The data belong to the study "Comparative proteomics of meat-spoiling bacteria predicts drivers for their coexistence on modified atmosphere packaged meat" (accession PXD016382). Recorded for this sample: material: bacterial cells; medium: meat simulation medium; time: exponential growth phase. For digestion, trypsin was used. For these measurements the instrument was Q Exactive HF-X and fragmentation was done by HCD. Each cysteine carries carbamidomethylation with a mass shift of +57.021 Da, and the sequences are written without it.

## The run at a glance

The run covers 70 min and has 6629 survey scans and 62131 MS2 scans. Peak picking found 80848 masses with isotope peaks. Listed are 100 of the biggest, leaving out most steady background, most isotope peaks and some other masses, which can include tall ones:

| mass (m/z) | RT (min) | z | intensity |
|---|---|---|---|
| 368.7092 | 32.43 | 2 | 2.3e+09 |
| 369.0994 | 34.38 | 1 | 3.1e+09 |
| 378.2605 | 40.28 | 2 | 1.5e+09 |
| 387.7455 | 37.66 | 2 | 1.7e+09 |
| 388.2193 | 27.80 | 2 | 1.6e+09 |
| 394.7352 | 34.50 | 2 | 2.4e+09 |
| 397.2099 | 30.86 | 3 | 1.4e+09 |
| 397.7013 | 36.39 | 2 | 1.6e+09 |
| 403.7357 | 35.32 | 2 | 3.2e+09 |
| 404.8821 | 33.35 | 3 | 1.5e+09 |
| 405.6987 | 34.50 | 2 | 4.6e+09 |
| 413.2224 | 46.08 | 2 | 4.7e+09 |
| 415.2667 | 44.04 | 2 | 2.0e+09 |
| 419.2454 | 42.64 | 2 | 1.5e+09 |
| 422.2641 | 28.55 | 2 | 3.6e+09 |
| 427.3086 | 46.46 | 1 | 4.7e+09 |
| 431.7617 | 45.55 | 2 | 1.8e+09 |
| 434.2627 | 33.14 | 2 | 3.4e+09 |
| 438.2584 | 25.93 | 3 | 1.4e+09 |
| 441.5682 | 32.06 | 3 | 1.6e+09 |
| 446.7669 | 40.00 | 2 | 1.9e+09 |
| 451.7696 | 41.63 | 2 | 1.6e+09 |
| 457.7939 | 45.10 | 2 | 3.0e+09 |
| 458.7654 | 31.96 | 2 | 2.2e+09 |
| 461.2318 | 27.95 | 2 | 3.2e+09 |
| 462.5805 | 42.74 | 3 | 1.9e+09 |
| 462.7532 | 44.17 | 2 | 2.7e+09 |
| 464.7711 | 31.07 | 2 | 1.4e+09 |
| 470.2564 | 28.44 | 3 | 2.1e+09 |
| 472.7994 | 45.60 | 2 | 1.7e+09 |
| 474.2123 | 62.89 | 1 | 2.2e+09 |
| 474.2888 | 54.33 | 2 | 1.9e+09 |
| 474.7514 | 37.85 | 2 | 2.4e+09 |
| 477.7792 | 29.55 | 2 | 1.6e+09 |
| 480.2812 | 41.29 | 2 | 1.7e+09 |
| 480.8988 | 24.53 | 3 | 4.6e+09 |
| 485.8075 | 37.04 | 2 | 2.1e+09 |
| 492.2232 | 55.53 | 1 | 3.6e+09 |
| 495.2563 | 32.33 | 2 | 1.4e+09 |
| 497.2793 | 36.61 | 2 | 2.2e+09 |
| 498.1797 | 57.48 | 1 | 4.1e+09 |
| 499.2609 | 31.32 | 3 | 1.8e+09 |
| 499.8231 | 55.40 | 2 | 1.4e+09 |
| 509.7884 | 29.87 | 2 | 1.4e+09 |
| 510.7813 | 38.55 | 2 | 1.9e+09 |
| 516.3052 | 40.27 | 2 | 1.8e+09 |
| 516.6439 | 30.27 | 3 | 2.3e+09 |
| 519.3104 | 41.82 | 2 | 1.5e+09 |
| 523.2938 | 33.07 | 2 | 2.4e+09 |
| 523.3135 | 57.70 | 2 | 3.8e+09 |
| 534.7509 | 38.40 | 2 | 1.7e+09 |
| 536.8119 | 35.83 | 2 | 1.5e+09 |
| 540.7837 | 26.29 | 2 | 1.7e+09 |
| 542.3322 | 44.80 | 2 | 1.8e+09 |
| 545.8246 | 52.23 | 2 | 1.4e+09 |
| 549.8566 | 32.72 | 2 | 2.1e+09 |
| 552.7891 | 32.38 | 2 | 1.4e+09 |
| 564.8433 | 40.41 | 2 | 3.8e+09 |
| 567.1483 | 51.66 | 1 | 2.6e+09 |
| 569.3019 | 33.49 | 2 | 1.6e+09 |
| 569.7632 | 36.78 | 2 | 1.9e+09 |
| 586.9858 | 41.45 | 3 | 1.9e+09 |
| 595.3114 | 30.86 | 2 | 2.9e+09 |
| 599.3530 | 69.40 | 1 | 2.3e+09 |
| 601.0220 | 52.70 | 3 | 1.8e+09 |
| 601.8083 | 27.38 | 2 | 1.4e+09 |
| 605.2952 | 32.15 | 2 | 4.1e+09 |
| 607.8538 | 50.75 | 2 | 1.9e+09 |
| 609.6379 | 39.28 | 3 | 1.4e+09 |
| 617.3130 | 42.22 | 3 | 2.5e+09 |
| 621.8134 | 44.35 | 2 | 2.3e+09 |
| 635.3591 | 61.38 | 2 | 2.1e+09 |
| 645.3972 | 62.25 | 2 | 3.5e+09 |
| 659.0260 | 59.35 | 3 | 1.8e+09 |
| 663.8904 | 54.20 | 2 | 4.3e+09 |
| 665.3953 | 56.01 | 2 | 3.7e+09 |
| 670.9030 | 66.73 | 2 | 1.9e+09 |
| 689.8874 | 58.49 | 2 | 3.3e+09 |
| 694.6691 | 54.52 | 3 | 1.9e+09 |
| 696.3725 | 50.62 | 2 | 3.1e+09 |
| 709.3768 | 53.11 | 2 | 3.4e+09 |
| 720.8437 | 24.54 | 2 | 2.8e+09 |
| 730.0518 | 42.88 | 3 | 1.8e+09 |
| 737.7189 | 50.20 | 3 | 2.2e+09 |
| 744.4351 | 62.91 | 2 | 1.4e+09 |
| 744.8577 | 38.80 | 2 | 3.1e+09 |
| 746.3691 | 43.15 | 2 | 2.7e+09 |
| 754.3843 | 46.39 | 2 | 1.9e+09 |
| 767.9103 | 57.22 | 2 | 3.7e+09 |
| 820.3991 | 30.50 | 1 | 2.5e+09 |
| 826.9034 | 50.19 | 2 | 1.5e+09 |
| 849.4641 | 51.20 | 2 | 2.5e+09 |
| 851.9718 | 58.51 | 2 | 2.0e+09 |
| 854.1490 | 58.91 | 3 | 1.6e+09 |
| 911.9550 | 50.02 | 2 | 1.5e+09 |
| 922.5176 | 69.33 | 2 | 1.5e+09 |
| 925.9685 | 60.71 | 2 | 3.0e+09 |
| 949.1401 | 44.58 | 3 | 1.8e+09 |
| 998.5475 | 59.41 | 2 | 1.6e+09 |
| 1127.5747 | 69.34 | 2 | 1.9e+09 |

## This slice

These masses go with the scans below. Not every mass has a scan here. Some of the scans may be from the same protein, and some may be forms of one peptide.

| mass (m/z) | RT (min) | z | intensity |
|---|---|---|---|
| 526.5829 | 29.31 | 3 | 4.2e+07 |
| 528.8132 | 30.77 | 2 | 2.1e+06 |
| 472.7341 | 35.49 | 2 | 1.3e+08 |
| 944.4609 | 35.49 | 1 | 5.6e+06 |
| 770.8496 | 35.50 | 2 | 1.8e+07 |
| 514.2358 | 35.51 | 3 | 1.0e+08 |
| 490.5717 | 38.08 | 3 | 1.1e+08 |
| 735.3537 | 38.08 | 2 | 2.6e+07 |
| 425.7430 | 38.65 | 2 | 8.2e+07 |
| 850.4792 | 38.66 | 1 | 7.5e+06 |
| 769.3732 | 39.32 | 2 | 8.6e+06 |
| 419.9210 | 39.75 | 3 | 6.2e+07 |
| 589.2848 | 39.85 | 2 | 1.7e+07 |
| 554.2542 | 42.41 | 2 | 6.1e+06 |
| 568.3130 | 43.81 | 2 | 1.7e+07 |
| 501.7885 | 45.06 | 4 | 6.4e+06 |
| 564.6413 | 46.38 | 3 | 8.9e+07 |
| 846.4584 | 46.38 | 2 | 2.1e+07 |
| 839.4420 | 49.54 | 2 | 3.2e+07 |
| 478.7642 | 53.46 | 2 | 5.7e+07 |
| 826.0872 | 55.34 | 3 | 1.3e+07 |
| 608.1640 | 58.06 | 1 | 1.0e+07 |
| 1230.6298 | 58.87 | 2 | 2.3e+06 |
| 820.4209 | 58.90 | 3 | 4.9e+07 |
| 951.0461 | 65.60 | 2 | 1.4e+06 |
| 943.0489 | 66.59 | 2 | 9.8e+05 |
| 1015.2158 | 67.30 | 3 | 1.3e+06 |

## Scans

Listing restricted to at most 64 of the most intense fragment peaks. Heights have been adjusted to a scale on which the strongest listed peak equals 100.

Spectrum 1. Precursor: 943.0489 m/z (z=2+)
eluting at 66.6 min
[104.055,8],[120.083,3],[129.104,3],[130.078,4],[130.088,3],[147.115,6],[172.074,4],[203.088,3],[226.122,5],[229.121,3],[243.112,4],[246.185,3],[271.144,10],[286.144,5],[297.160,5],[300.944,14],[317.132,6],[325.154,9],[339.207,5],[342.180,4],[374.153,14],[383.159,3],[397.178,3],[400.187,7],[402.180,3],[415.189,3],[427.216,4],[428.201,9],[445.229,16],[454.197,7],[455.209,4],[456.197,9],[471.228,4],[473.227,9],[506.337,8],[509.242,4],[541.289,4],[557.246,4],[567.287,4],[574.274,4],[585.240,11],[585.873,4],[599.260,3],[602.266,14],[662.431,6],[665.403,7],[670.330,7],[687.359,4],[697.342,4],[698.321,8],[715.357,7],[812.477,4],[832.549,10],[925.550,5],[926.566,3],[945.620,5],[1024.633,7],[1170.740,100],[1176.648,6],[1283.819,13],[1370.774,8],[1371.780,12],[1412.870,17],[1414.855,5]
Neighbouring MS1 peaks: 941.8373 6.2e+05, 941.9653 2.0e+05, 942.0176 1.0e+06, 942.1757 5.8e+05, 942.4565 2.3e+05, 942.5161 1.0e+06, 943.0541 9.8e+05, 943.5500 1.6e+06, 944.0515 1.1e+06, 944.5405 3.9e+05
Ranked matches:
* MANGVEIPQLGLGVFLVK - 0.99
Protein: Aldo/keto reductase (RAK27_15560, A0AAW9K955)
Peak assignments:
147.115,y1
246.185,y2
506.337,y4
662.431,y6
832.549,y8
945.620,y9
1170.740,y11
585.873,y11++
1283.819,y12
1412.870,y13
203.088,b2
317.132,b3
374.153,b4
473.227,b5
602.266,b6
715.357,b7
129.104,y1-H2O
130.088,y1-NH3
455.209,b5-H2O
456.197,b5-NH3
585.240,b6-NH3
697.342,b7-H2O
698.321,b7-NH3
445.229,a5
574.274,a6
687.359,a7
172.074,internal-NG
226.122,internal-PQ
229.121,internal-VE
243.112,internal-ANG
271.144,internal-NGV
286.144,internal-GVE
339.207,internal-IPQ
342.180,internal-ANGV
400.187,internal-NGVE
104.055,imm M
120.083,imm F

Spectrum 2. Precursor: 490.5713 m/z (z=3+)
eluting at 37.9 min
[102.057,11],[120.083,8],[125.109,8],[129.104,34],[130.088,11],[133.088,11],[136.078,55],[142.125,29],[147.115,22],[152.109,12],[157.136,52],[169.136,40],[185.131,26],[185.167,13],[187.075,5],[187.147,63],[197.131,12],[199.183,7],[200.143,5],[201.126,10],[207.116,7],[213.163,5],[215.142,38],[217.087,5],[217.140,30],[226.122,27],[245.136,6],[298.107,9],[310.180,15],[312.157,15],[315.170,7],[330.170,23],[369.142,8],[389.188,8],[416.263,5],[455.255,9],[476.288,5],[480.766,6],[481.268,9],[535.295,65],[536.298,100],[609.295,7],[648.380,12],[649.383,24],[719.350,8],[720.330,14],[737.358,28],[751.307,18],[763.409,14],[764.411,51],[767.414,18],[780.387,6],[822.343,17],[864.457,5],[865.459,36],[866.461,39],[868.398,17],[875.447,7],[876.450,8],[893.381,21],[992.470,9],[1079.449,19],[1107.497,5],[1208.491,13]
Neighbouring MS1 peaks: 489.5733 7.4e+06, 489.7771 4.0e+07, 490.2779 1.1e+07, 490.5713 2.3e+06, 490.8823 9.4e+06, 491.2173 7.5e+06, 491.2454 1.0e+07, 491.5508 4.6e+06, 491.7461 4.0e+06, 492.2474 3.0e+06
Ranked matches:
* YAKDPDDEEFLK - 0.90
Protein: Aldo/keto reductase (RAK27_15560, A0AAW9K955)
Peak assignments:
147.115,y1
780.387,y6
992.470,y8
1107.497,y9
129.104,y1-H2O
130.088,y1-NH3
609.295,y10-H2O++
207.116,a2
102.057,imm E
120.083,imm F
136.078,imm Y
Looks chimeric with: LTDIPQYK [z=2] - b2 215.142, y2 310.180, b3 330.170, y4 535.295, y5 648.380, y6 763.409, y7 864.457

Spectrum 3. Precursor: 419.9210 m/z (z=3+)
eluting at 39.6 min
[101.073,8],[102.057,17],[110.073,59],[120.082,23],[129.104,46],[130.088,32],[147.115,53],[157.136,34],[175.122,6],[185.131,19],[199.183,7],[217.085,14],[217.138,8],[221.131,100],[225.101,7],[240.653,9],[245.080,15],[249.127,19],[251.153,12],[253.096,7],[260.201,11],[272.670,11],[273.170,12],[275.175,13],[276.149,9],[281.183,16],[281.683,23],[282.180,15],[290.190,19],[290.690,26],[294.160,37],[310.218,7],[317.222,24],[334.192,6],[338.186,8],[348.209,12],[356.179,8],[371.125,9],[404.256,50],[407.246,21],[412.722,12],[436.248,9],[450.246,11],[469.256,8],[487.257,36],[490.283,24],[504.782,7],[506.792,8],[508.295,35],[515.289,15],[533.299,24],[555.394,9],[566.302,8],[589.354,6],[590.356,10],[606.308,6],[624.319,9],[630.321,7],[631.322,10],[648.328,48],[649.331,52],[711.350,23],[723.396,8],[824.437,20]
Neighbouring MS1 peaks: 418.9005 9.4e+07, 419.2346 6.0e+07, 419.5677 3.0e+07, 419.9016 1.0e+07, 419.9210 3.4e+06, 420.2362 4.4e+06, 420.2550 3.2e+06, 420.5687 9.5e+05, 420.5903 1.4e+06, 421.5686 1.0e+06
Ranked matches:
* HDLLSHPVLVK - 0.99
Protein: Aldo/keto reductase (RAK27_15560, A0AAW9K955)
Peak assignments:
147.115,y1
555.394,y5
253.096,b2
566.302,b5
450.246,b8++
506.792,b9++
129.104,y1-H2O
130.088,y1-NH3
225.101,a2
338.186,a3
110.073,imm H
Looks chimeric with: GVHLTVDESGLK [z=3] - y2 260.201, b3 294.160, y3 317.222, y4 404.256, b4 407.246, b5 508.295, y5 533.299, y6 648.328

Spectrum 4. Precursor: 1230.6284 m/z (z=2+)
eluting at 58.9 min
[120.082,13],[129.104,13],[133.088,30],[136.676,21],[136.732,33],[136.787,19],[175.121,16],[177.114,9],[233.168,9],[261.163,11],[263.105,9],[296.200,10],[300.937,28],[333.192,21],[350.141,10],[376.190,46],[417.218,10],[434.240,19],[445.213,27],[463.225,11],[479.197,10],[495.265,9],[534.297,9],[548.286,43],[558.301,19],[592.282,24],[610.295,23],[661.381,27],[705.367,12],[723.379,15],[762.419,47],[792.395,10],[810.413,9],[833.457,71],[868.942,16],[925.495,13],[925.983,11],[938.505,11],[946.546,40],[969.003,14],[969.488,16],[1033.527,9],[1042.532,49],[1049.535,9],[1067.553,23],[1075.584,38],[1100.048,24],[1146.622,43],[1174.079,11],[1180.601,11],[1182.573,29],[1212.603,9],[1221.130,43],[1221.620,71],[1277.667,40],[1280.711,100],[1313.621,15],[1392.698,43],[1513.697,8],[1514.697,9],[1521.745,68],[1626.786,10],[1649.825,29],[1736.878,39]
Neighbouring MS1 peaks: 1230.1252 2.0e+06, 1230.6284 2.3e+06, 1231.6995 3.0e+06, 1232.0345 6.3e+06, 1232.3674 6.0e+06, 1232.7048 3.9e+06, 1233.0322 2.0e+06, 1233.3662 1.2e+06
Ranked matches:
* IFDFSLSKEDMAEIATLNTGTR with an M+1 precursor - 0.99
Protein: Aldo/keto reductase (RAK27_15560, A0AAW9K955)
Peak assignments:
175.121,y1
333.192,y3
434.240,y4
548.286,y5
762.419,y7
833.457,y8
946.546,y9
1075.584,y10
1146.622,y11
1277.667,y12
1392.698,y13
1521.745,y14
1649.825,y15
1736.878,y16
868.942,y16++
969.003,y18++
1042.532,y19++
1100.048,y20++
261.163,b2
376.190,b3
610.295,b5
723.379,b6
810.413,b7
938.505,b8
1067.553,b9
1182.573,b10
1313.621,b11
1513.697,b13
1626.786,b14
417.218,y4-NH3
1033.527,y19-H2O++
592.282,b5-H2O
705.367,b6-H2O
792.395,b7-H2O
1049.535,b9-H2O
233.168,a2
1221.130,precursor-H2O++
1221.620,precursor-NH3++
263.105,internal-FD
350.141,internal-DFS
445.213,internal-MAEI
463.225,internal-DFSL
120.082,imm F
1514.697,b13 13C

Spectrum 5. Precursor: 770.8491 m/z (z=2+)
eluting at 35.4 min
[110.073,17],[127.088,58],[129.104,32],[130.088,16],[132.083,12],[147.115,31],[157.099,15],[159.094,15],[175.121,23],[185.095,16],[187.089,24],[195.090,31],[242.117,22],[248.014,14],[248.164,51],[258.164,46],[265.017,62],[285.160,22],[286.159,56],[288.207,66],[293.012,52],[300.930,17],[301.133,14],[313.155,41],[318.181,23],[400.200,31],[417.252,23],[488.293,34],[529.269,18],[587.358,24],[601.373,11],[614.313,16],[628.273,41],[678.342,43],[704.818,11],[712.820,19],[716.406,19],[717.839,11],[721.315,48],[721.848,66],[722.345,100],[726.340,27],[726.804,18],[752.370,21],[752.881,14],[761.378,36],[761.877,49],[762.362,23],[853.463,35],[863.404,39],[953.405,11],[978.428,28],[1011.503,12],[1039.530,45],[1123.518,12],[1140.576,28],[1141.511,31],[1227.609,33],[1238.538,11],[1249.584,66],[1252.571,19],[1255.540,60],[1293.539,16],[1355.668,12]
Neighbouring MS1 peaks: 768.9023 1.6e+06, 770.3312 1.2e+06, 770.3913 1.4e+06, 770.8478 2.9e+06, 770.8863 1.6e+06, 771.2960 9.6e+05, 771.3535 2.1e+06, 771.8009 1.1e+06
Ranked matches:
* VWNYDHGYEETK - 0.99
Protein: Aldo/keto reductase (RAK27_15560, A0AAW9K955)
Peak assignments:
147.115,y1
248.164,y2
726.340,y6
863.404,y7
978.428,y8
1255.540,y10
628.273,y10++
721.315,y11++
286.159,b2
400.200,b3
1293.539,b10
129.104,y1-H2O
130.088,y1-NH3
258.164,a2
110.073,imm H
159.094,imm W

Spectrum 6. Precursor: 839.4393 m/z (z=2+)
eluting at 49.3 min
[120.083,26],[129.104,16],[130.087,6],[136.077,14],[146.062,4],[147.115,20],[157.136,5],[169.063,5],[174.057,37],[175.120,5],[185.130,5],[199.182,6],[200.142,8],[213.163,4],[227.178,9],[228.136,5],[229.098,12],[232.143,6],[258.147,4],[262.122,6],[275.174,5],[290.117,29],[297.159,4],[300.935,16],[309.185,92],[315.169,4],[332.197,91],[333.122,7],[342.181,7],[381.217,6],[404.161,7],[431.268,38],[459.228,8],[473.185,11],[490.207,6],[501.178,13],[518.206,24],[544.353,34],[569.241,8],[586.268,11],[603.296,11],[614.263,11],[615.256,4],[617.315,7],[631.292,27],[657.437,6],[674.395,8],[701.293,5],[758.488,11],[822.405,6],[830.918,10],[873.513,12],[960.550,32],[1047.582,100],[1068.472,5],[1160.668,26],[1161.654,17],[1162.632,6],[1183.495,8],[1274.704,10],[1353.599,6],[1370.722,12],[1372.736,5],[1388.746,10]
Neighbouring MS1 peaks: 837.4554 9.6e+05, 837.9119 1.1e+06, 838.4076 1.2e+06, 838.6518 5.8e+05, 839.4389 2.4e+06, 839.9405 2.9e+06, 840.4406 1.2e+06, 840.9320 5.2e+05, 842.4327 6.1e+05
Ranked matches: unknown

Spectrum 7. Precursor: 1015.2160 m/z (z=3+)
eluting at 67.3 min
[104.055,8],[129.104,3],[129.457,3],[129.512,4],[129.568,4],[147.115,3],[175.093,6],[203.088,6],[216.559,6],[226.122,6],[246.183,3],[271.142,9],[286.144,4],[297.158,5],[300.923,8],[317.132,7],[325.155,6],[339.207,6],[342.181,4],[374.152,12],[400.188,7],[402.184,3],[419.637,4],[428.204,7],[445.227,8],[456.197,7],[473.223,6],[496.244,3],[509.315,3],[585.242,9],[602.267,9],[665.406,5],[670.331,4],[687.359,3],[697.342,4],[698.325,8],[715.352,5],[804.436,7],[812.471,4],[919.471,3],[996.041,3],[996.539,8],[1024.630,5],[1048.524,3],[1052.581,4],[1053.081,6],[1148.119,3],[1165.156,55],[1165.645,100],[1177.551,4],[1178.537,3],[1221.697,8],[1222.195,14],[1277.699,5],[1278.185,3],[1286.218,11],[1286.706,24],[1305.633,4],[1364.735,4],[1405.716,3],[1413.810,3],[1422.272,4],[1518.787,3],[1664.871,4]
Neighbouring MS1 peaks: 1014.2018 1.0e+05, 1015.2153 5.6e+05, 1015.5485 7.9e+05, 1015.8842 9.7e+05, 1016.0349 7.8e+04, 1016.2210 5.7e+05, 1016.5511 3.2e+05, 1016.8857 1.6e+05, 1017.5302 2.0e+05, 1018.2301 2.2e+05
Relative to scan 1, the neutral mass is about 1158.54 Da heavier. The peaks in common include scan 1's b2, b3, b4, b5, b6, b7, y1 and y2. Moved by the same mass: scan 1's y4 to 1664.871 (y14 here).
Ranked matches:
* MANGVEIPQLGLGVFLVKEEDELNMAVK - 0.99
Protein: Aldo/keto reductase (RAK27_15560, A0AAW9K955)
Peak assignments:
147.115,y1
246.183,y2
804.436,y7
919.471,y8
1177.551,y10
1664.871,y14
996.041,y18++
1052.581,y19++
1286.218,y23++
203.088,b2
317.132,b3
374.152,b4
473.223,b5
602.267,b6
715.352,b7
129.104,y1-H2O
1277.699,y23-NH3++
456.197,b5-NH3
585.242,b6-NH3
697.342,b7-H2O
698.325,b7-NH3
175.093,a2
445.227,a5
687.359,a7
271.142,internal-NGV
286.144,internal-GVE
339.207,internal-IPQ
342.181,internal-ANGV
400.188,internal-NGVE
509.315,internal-PQLGL
104.055,imm M
1053.081,y19++ 13C

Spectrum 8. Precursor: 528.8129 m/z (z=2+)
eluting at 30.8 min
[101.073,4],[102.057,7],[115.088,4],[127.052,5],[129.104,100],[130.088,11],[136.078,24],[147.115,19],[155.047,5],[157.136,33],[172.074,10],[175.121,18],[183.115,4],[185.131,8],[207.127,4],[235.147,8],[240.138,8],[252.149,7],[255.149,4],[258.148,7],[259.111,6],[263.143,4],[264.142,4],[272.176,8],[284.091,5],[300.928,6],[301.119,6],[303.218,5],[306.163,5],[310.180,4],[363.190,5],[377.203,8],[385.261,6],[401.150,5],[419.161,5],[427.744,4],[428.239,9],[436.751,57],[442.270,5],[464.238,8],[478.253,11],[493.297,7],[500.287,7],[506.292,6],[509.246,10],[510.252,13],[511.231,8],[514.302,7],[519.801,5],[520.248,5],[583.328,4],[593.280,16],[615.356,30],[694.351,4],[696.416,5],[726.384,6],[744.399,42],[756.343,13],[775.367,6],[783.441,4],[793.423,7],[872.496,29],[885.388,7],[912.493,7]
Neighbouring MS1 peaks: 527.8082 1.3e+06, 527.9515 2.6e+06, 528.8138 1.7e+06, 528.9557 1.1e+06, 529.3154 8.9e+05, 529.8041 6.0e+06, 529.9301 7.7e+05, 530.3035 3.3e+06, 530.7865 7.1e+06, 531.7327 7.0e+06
Ranked matches:
* AIKETEIPR - 0.99
Protein: Aldo/keto reductase (RAK27_15560, A0AAW9K955)
Peak assignments:
175.121,y1
272.176,y2
385.261,y3
514.302,y4
615.356,y5
744.399,y6
872.496,y7
436.751,y7++
493.297,y8++
185.131,b2
442.270,b4
255.149,y2-NH3
726.384,y6-H2O
427.744,y7-H2O++
428.239,y7-NH3++
157.136,a2
102.057,imm E
Looks chimeric with: GNEYDTAMR [z=2] - b2 172.074, b3 301.119, y2 306.163, y3 377.203, y4 478.253, y5 593.280, y6 756.343, y7 885.388

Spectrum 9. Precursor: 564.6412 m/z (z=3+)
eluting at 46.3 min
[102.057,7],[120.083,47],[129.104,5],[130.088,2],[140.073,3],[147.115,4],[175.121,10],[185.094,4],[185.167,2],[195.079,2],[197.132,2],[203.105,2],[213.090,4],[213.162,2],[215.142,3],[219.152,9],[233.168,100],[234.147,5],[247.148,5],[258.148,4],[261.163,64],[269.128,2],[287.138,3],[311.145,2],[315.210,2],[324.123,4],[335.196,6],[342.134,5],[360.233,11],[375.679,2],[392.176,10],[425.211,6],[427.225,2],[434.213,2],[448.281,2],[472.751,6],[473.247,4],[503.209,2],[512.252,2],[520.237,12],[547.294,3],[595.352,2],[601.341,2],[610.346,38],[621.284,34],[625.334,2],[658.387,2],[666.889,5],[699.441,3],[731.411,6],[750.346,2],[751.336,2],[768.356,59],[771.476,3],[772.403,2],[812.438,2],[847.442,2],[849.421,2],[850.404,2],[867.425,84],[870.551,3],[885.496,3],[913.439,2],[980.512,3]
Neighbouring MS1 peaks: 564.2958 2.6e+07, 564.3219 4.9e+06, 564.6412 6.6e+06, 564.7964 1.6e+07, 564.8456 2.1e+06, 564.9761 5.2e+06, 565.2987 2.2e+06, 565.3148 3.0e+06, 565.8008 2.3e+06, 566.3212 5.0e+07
Ranked matches:
* ETEIPREELFITSK - 0.99
Protein: Aldo/keto reductase (RAK27_15560, A0AAW9K955)
Peak assignments:
147.115,y1
234.147,y2
335.196,y3
448.281,y4
595.352,y5
610.346,y10++
666.889,y11++
731.411,y12++
129.104,y1-H2O
130.088,y1-NH3
601.341,y10-H2O++
213.090,b2-H2O
342.134,b3-H2O
102.057,a1
203.105,a2
512.252,internal-PREE
625.334,internal-PREEL
772.403,internal-PREELF
120.083,imm F
Looks chimeric with: FIVFTQGCR [z=2] - y1 175.121, b2 261.163, b3 360.233, y3 392.176, y4 520.237, y5 621.284, y6 768.356, y7 867.425, y8 980.512

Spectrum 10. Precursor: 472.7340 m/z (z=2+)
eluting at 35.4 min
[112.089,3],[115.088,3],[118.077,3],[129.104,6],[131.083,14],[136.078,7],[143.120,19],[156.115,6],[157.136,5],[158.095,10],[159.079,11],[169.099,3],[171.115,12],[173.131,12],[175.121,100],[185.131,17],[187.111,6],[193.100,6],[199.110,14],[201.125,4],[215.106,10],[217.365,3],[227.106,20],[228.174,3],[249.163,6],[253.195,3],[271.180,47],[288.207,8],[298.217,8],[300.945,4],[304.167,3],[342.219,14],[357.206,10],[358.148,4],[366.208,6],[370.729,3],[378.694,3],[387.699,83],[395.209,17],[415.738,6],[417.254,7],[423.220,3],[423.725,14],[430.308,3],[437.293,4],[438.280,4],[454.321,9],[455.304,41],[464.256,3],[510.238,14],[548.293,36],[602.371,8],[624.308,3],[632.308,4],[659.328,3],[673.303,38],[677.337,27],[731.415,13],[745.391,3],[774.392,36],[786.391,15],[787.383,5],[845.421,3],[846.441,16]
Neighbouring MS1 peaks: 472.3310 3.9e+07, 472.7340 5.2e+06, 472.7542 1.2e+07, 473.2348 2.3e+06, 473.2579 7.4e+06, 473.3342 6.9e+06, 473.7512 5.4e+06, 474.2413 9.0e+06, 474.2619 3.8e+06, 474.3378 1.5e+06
Ranked matches:
* SAIYDGYR - 0.98
Protein: Aldo/keto reductase (RAK27_15560, A0AAW9K955)
Peak assignments:
175.121,y1
395.209,y3
510.238,y4
673.303,y5
786.391,y6
159.079,b2
158.095,y1-NH3
131.083,a2
112.089,imm R-NH3
136.078,imm Y

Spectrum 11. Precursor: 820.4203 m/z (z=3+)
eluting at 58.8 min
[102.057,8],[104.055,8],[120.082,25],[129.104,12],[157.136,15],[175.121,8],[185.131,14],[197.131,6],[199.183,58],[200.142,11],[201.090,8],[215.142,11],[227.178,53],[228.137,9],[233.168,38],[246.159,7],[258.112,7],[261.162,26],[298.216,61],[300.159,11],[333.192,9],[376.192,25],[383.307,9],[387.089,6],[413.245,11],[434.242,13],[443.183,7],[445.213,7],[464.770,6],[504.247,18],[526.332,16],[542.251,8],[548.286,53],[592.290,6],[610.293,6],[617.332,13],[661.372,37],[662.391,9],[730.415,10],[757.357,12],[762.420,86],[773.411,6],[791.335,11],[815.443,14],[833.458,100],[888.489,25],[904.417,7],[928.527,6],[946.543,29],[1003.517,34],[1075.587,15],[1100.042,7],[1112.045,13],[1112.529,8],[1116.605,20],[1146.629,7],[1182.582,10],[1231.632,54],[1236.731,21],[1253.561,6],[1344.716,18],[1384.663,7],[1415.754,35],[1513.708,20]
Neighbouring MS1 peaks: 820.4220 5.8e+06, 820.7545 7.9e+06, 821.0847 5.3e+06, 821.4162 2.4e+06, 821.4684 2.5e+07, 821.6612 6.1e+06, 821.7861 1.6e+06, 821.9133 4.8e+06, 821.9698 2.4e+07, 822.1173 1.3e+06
Ranked matches:
* IFDFSLSKEDMAEIATLNTGTR - 0.99
Protein: Aldo/keto reductase (RAK27_15560, A0AAW9K955)
Peak assignments:
175.121,y1
333.192,y3
434.242,y4
548.286,y5
661.372,y6
762.420,y7
833.458,y8
946.543,y9
1075.587,y10
1146.629,y11
1100.042,y20++
261.162,b2
376.192,b3
610.293,b5
1182.582,b10
1384.663,b12
1513.708,b13
757.357,b13++
815.443,y8-H2O
928.527,y9-H2O
464.770,y9-H2O++
233.168,a2
157.136,internal-IA-CO
185.131,internal-IA
197.131,internal-TL-H2O
200.142,internal-LN-CO
201.090,internal-AE
215.142,internal-TL
228.137,internal-LN
102.057,imm E
104.055,imm M
120.082,imm F

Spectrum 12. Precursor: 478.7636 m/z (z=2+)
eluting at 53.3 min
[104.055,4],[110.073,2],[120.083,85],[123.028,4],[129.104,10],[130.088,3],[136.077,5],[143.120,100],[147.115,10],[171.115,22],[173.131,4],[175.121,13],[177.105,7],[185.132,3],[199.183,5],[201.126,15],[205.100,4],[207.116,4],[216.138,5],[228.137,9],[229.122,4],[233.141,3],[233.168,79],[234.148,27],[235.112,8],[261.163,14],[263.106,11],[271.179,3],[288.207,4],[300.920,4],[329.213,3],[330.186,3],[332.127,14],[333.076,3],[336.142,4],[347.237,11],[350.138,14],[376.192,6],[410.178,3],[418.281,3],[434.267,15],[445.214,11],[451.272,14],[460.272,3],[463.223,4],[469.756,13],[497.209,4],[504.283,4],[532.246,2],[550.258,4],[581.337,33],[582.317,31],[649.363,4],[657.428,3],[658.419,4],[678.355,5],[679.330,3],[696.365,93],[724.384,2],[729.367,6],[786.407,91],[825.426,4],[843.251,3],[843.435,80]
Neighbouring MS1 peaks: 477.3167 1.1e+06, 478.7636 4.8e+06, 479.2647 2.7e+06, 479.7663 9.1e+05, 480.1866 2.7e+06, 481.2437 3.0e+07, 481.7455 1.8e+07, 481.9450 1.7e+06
Ranked matches:
* IFDFSLSK - 0.95
Protein: Aldo/keto reductase (RAK27_15560, A0AAW9K955)
Peak assignments:
147.115,y1
234.148,y2
347.237,y3
434.267,y4
581.337,y5
696.365,y6
843.435,y7
261.163,b2
376.192,b3
129.104,y1-H2O
130.088,y1-NH3
216.138,y2-H2O
678.355,y6-H2O
825.426,y7-H2O
233.168,a2
469.756,precursor-H2O++
173.131,internal-SL-CO
201.126,internal-SL
207.116,internal-FS-CO
235.112,internal-FS
263.106,internal-FD
332.127,internal-DFS-H2O
350.138,internal-DFS
410.178,internal-FDF
463.223,internal-DFSL
497.209,internal-FDFS
120.083,imm F

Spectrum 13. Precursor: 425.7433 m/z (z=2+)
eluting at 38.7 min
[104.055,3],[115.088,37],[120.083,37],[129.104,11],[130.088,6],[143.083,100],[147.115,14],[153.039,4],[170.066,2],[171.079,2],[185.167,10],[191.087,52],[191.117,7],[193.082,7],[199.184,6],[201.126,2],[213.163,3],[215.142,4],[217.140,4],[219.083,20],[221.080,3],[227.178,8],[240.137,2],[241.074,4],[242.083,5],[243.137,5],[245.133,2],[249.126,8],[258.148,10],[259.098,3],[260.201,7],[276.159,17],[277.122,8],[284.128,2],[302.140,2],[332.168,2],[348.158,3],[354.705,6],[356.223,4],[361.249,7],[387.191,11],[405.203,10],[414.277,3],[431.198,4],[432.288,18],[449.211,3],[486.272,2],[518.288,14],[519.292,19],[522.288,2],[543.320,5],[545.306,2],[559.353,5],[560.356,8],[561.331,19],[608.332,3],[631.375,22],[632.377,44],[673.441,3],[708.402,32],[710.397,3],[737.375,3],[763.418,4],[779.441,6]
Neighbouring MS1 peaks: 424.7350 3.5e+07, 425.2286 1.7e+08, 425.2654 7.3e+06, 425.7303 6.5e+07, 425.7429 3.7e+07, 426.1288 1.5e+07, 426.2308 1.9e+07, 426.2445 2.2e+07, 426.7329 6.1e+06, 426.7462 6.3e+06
Ranked matches:
* AAFEATLK - 0.99
Protein: Aldo/keto reductase (RAK27_15560, A0AAW9K955)
Peak assignments:
147.115,y1
260.201,y2
361.249,y3
432.288,y4
561.331,y5
708.402,y6
354.705,y6++
779.441,y7
143.083,b2
129.104,y1-H2O
130.088,y1-NH3
414.277,y4-H2O
543.320,y5-H2O
115.088,a2
215.142,internal-TL
249.126,internal-FE-CO
277.122,internal-FE
284.128,internal-EAT-H2O
302.140,internal-EAT
348.158,internal-AFE
449.211,internal-FEAT
120.083,imm F
Looks chimeric with: SMLLEEK [z=2] - b2 219.083, y2 276.159, b3 332.168, y3 405.203, y4 518.288, y5 631.375

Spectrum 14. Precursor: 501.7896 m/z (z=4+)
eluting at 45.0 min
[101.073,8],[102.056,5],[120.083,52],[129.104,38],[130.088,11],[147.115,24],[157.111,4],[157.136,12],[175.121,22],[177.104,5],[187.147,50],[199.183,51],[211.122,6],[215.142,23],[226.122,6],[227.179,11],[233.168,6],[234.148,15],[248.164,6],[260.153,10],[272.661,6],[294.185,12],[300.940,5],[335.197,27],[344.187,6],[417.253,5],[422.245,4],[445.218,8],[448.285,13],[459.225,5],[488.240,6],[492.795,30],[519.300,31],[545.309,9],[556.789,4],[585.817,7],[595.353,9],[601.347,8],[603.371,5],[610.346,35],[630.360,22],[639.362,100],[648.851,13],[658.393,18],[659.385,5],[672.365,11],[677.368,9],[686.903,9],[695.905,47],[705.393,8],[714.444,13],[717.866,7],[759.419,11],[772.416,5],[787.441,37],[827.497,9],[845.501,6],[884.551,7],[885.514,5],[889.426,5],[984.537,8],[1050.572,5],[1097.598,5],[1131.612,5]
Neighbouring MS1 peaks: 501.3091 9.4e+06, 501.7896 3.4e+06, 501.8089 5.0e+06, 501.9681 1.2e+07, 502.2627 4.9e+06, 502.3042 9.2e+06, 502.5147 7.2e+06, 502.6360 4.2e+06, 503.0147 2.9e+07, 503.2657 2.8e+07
Against scan 9, the neutral mass is about 312.23 Da heavier. The peaks in common include that scan's y1, y2, y3, y4, y5 and y10++.
Ranked matches:
* AIKETEIPREELFITSK - 0.99
Protein: Aldo/keto reductase (RAK27_15560, A0AAW9K955)
Peak assignments:
147.115,y1
234.148,y2
335.197,y3
448.285,y4
595.353,y5
610.346,y10++
672.365,b6
648.851,b11++
705.393,b12++
129.104,y1-H2O
130.088,y1-NH3
157.136,a2
344.187,internal-TEI
488.240,internal-KETE
102.056,imm E
120.083,imm F
Looks chimeric with: IIARPYLGTPGAFK [z=3] - b2 227.179, y2 294.185, y4 422.245, y5 519.300, y7 677.368, b6 714.444, b8 884.551, y10 1050.572

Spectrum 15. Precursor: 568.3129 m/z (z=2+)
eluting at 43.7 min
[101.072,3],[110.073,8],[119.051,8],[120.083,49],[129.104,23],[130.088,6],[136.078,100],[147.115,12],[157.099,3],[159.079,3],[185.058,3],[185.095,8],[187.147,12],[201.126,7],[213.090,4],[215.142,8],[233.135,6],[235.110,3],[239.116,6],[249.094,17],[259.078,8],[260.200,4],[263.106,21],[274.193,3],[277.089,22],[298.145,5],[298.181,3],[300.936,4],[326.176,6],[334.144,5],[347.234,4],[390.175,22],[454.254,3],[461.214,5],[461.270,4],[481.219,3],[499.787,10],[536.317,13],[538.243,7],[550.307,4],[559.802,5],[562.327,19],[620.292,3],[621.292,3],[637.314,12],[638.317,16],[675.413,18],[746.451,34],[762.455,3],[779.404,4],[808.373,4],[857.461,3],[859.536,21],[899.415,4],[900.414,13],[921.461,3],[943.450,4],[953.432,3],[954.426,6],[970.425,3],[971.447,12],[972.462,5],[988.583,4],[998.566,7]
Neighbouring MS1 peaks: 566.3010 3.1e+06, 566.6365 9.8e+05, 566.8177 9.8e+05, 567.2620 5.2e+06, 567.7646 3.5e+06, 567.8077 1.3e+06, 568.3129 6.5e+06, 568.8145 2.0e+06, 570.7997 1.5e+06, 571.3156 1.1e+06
Ranked matches:
* M(ox)ELAITNSLK - 0.99
Protein: Aldo/keto reductase (RAK27_15560, A0AAW9K955)
Peak assignments:
147.115,y1
260.200,y2
347.234,y3
562.327,y5
675.413,y6
746.451,y7
859.536,y8
988.583,y9
277.089,b2
390.175,b3
461.214,b4
129.104,y1-H2O
130.088,y1-NH3
213.090,b2-CH4SO
259.078,b2-H2O
326.176,b3-CH4SO
249.094,a2
536.317,precursor-CH4SO++
559.802,precursor-NH3++

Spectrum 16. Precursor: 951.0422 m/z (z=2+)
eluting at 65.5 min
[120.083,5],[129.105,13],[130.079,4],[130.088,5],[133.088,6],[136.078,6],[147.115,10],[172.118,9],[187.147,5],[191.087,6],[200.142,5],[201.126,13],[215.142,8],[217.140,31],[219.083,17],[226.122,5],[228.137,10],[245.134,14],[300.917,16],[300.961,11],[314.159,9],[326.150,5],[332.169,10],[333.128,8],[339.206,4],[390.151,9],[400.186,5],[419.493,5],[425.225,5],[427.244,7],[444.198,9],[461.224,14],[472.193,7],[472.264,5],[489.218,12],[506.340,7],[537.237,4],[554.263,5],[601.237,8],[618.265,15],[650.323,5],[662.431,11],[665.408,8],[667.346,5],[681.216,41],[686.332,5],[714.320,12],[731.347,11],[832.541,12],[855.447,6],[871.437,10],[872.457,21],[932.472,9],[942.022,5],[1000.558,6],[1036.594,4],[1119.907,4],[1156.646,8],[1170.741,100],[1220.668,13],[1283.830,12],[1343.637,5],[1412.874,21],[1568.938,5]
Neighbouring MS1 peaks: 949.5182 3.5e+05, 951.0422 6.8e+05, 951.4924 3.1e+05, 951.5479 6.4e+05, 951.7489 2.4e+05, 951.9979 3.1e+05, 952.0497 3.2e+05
Against scan 1, this peptide measures about 15.99 Da heavier. Recurring here: scan 1's y1, y4, y6, y8, y11, y12 and y13. Shifted by that mass: that scan's b3 to 333.128, b5 to 489.218, b6 to 618.265, b7 to 731.347.
Ranked matches:
* M(ox)ANGVEIPQLGLGVFLVK - 0.99
Protein: Aldo/keto reductase (RAK27_15560, A0AAW9K955)
Peak assignments:
147.115,y1
506.340,y4
662.431,y6
832.541,y8
1170.741,y11
1283.830,y12
1412.874,y13
219.083,b2
333.128,b3
390.151,b4
489.218,b5
618.265,b6
731.347,b7
129.105,y1-H2O
130.088,y1-NH3
326.150,b4-CH4SO
472.193,b5-NH3
554.263,b6-CH4SO
601.237,b6-NH3
667.346,b7-CH4SO
714.320,b7-NH3
191.087,a2
461.224,a5
226.122,internal-PQ
228.137,internal-GLG
339.206,internal-IPQ
400.186,internal-NGVE
120.083,imm F

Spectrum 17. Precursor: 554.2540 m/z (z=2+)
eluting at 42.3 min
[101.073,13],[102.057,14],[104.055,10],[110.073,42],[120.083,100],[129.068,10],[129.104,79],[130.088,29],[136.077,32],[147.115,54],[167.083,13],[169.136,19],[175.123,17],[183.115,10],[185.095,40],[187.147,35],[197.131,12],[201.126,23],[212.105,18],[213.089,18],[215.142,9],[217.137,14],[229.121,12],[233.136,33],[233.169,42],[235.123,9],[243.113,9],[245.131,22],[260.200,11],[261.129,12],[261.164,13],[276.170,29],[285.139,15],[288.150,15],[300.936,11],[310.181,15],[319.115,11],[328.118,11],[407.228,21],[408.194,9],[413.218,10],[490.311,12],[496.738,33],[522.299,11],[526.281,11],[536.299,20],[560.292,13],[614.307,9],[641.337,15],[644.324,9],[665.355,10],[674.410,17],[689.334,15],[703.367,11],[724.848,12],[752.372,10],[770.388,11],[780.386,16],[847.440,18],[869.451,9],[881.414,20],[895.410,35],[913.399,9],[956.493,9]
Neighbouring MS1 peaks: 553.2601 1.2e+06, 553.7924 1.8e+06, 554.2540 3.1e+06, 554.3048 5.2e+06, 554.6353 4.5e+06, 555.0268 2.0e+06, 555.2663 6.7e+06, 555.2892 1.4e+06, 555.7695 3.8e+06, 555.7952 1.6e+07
Ranked matches:
* DPDDEEFLK - 0.99
Protein: Aldo/keto reductase (RAK27_15560, A0AAW9K955)
Peak assignments:
147.115,y1
260.200,y2
665.355,y5
780.386,y6
895.410,y7
496.738,y8++
213.089,b2
328.118,b3
129.104,y1-H2O
130.088,y1-NH3
185.095,a2
102.057,imm E
120.083,imm F

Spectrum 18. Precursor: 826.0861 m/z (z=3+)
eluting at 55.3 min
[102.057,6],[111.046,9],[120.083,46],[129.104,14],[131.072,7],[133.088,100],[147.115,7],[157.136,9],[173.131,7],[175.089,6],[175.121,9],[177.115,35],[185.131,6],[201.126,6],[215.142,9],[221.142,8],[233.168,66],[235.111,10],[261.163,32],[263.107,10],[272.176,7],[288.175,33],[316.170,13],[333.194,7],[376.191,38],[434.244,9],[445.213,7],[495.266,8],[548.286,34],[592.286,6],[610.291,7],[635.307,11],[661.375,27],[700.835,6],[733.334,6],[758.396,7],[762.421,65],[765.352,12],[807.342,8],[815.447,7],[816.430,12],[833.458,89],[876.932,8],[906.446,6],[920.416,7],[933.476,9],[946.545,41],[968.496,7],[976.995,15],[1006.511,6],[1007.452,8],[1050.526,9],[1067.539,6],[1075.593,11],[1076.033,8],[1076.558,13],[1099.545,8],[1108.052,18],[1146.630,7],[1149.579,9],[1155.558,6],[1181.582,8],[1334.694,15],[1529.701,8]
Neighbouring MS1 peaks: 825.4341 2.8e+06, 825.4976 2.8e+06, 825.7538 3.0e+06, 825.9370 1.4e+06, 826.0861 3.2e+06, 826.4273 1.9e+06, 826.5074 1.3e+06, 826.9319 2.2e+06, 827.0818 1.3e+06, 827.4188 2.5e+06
Ranked matches:
* IFDFSLSKEDM(ox)AEIATLNTGTR with an M+1 precursor - 0.99
Protein: Aldo/keto reductase (RAK27_15560, A0AAW9K955)
Peak assignments:
175.121,y1
333.194,y3
434.244,y4
548.286,y5
661.375,y6
762.421,y7
833.458,y8
946.545,y9
1075.593,y10
1146.630,y11
876.932,y16++
933.476,y17++
976.995,y18++
1050.526,y19++
1108.052,y20++
1181.582,y21++
261.163,b2
376.191,b3
610.291,b5
1067.539,b9
700.835,b12++
1529.701,b13
765.352,b13++
316.170,y3-NH3
815.447,y8-H2O
816.430,y8-NH3
968.496,y18-NH3++
1099.545,y20-NH3++
1149.579,y21-CH4SO++
592.286,b5-H2O
233.168,a2
157.136,internal-IA-CO
173.131,internal-SL-CO
185.131,internal-IA
201.126,internal-SL
215.142,internal-TL
235.111,internal-FS
263.107,internal-FD
102.057,imm E
120.083,imm F

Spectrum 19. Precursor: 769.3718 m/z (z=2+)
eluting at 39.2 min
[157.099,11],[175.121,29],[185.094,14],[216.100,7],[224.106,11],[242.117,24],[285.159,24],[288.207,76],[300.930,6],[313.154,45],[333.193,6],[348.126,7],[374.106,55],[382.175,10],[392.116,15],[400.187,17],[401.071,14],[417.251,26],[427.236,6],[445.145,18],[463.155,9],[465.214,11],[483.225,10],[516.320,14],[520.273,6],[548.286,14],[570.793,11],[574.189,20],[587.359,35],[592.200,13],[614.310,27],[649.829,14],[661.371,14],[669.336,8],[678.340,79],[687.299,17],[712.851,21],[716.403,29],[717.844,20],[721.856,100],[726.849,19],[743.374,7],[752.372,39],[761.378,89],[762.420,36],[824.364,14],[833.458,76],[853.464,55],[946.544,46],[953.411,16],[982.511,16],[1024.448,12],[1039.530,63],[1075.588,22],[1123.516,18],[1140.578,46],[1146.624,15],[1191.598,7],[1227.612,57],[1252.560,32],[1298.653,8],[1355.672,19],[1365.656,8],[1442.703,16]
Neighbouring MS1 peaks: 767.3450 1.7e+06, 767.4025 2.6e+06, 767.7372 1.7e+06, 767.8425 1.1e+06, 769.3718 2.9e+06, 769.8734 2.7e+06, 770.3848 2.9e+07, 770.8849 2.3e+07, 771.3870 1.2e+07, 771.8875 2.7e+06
Compared with scan 11, this peptide measures about 921.51 Da lighter. Recurring here: scan 11's y3, y5, y6, y7, y8, y9, y10 and y11. Moved by the same mass: that scan's b12 to 463.155 (b4 here), b13 to 592.200 (b5 here).
Ranked matches:
* EDM(ox)AEIATLNTGTR - 0.99
Protein: Aldo/keto reductase (RAK27_15560, A0AAW9K955)
Peak assignments:
175.121,y1
333.193,y3
548.286,y5
661.371,y6
762.420,y7
833.458,y8
946.544,y9
1075.588,y10
1146.624,y11
392.116,b3
463.155,b4
592.200,b5
374.106,b3-H2O
445.145,b4-H2O
574.189,b5-H2O
348.126,internal-M(ox)AE

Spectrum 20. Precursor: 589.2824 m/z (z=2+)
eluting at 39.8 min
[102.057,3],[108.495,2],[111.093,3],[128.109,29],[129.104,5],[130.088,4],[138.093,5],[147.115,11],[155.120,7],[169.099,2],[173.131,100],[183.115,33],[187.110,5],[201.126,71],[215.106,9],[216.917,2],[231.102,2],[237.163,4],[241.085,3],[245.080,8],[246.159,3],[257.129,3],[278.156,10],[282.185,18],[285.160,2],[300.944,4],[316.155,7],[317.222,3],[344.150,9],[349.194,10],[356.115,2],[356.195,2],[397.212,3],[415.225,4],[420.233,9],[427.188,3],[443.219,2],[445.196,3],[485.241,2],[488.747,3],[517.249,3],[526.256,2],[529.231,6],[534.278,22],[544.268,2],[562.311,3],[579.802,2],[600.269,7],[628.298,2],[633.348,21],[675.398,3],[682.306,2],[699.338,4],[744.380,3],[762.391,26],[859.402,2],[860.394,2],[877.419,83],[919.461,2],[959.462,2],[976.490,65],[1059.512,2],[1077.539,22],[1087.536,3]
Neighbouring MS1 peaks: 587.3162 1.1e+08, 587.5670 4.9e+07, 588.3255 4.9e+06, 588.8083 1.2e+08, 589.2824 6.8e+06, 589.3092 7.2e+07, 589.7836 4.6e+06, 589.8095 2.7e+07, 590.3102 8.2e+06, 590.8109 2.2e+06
Ranked matches:
* EEDELNMAVK - 0.90
Protein: Aldo/keto reductase (RAK27_15560, A0AAW9K955)
Peak assignments:
147.115,y1
317.222,y3
562.311,y5
675.398,y6
919.461,y8
129.104,y1-H2O
130.088,y1-NH3
241.085,b2-H2O
356.115,b3-H2O
102.057,a1
231.102,a2
Looks chimeric with: VTVDEVNAAMK [z=2] - b2 201.126, y2 278.156, y3 349.194, b4 415.225, y4 420.233, y5 534.278, b5 544.268, y6 633.348, y7 762.391, y8 877.419, y9 976.490, y10 1077.539

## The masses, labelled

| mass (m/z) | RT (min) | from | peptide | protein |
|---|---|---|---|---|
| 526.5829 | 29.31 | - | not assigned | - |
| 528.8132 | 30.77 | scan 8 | AIKETEIPR | Aldo/keto reductase (A0AAW9K955) |
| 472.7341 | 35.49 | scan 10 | SAIYDGYR | Aldo/keto reductase (A0AAW9K955) |
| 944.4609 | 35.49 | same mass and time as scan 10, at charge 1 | SAIYDGYR | Aldo/keto reductase (A0AAW9K955) |
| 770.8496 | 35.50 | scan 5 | VWNYDHGYEETK | Aldo/keto reductase (A0AAW9K955) |
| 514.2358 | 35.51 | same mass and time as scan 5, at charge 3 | VWNYDHGYEETK | Aldo/keto reductase (A0AAW9K955) |
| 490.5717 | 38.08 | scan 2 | YAKDPDDEEFLK | Aldo/keto reductase (A0AAW9K955) |
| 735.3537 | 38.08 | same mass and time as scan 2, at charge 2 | YAKDPDDEEFLK | Aldo/keto reductase (A0AAW9K955) |
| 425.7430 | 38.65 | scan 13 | AAFEATLK | Aldo/keto reductase (A0AAW9K955) |
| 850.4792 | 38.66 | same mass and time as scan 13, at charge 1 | AAFEATLK | Aldo/keto reductase (A0AAW9K955) |
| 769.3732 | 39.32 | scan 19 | EDM(ox)AEIATLNTGTR | Aldo/keto reductase (A0AAW9K955) |
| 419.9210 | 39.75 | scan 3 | HDLLSHPVLVK | Aldo/keto reductase (A0AAW9K955) |
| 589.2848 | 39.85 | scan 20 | EEDELNMAVK | Aldo/keto reductase (A0AAW9K955) |
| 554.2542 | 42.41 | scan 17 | DPDDEEFLK | Aldo/keto reductase (A0AAW9K955) |
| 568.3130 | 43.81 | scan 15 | M(ox)ELAITNSLK | Aldo/keto reductase (A0AAW9K955) |
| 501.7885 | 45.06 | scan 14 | AIKETEIPREELFITSK | Aldo/keto reductase (A0AAW9K955) |
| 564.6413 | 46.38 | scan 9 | ETEIPREELFITSK | Aldo/keto reductase (A0AAW9K955) |
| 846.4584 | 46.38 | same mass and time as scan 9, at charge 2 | ETEIPREELFITSK | Aldo/keto reductase (A0AAW9K955) |
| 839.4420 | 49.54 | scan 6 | not assigned | - |
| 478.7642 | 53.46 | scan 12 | IFDFSLSK | Aldo/keto reductase (A0AAW9K955) |
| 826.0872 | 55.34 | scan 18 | IFDFSLSKEDM(ox)AEIATLNTGTR with an M+1 precursor | Aldo/keto reductase (A0AAW9K955) |
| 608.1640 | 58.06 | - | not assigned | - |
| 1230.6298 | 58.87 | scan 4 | IFDFSLSKEDMAEIATLNTGTR with an M+1 precursor | Aldo/keto reductase (A0AAW9K955) |
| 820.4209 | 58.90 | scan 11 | IFDFSLSKEDMAEIATLNTGTR | Aldo/keto reductase (A0AAW9K955) |
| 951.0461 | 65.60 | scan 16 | M(ox)ANGVEIPQLGLGVFLVK | Aldo/keto reductase (A0AAW9K955) |
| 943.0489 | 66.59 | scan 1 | MANGVEIPQLGLGVFLVK | Aldo/keto reductase (A0AAW9K955) |
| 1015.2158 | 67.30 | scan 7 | MANGVEIPQLGLGVFLVKEEDELNMAVK | Aldo/keto reductase (A0AAW9K955) |

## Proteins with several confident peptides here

- Scans 1, 2, 3, 4, 5, 7, 8, 9, 10, 11, 12, 13, 14, 15, 16, 17, 18, 19 and 20: 16 peptides of Aldo/keto reductase (RAK27_15560, A0AAW9K955). These scans cover residues 1-46, 63-99, 196-206 and 246-279 of its 286 residues.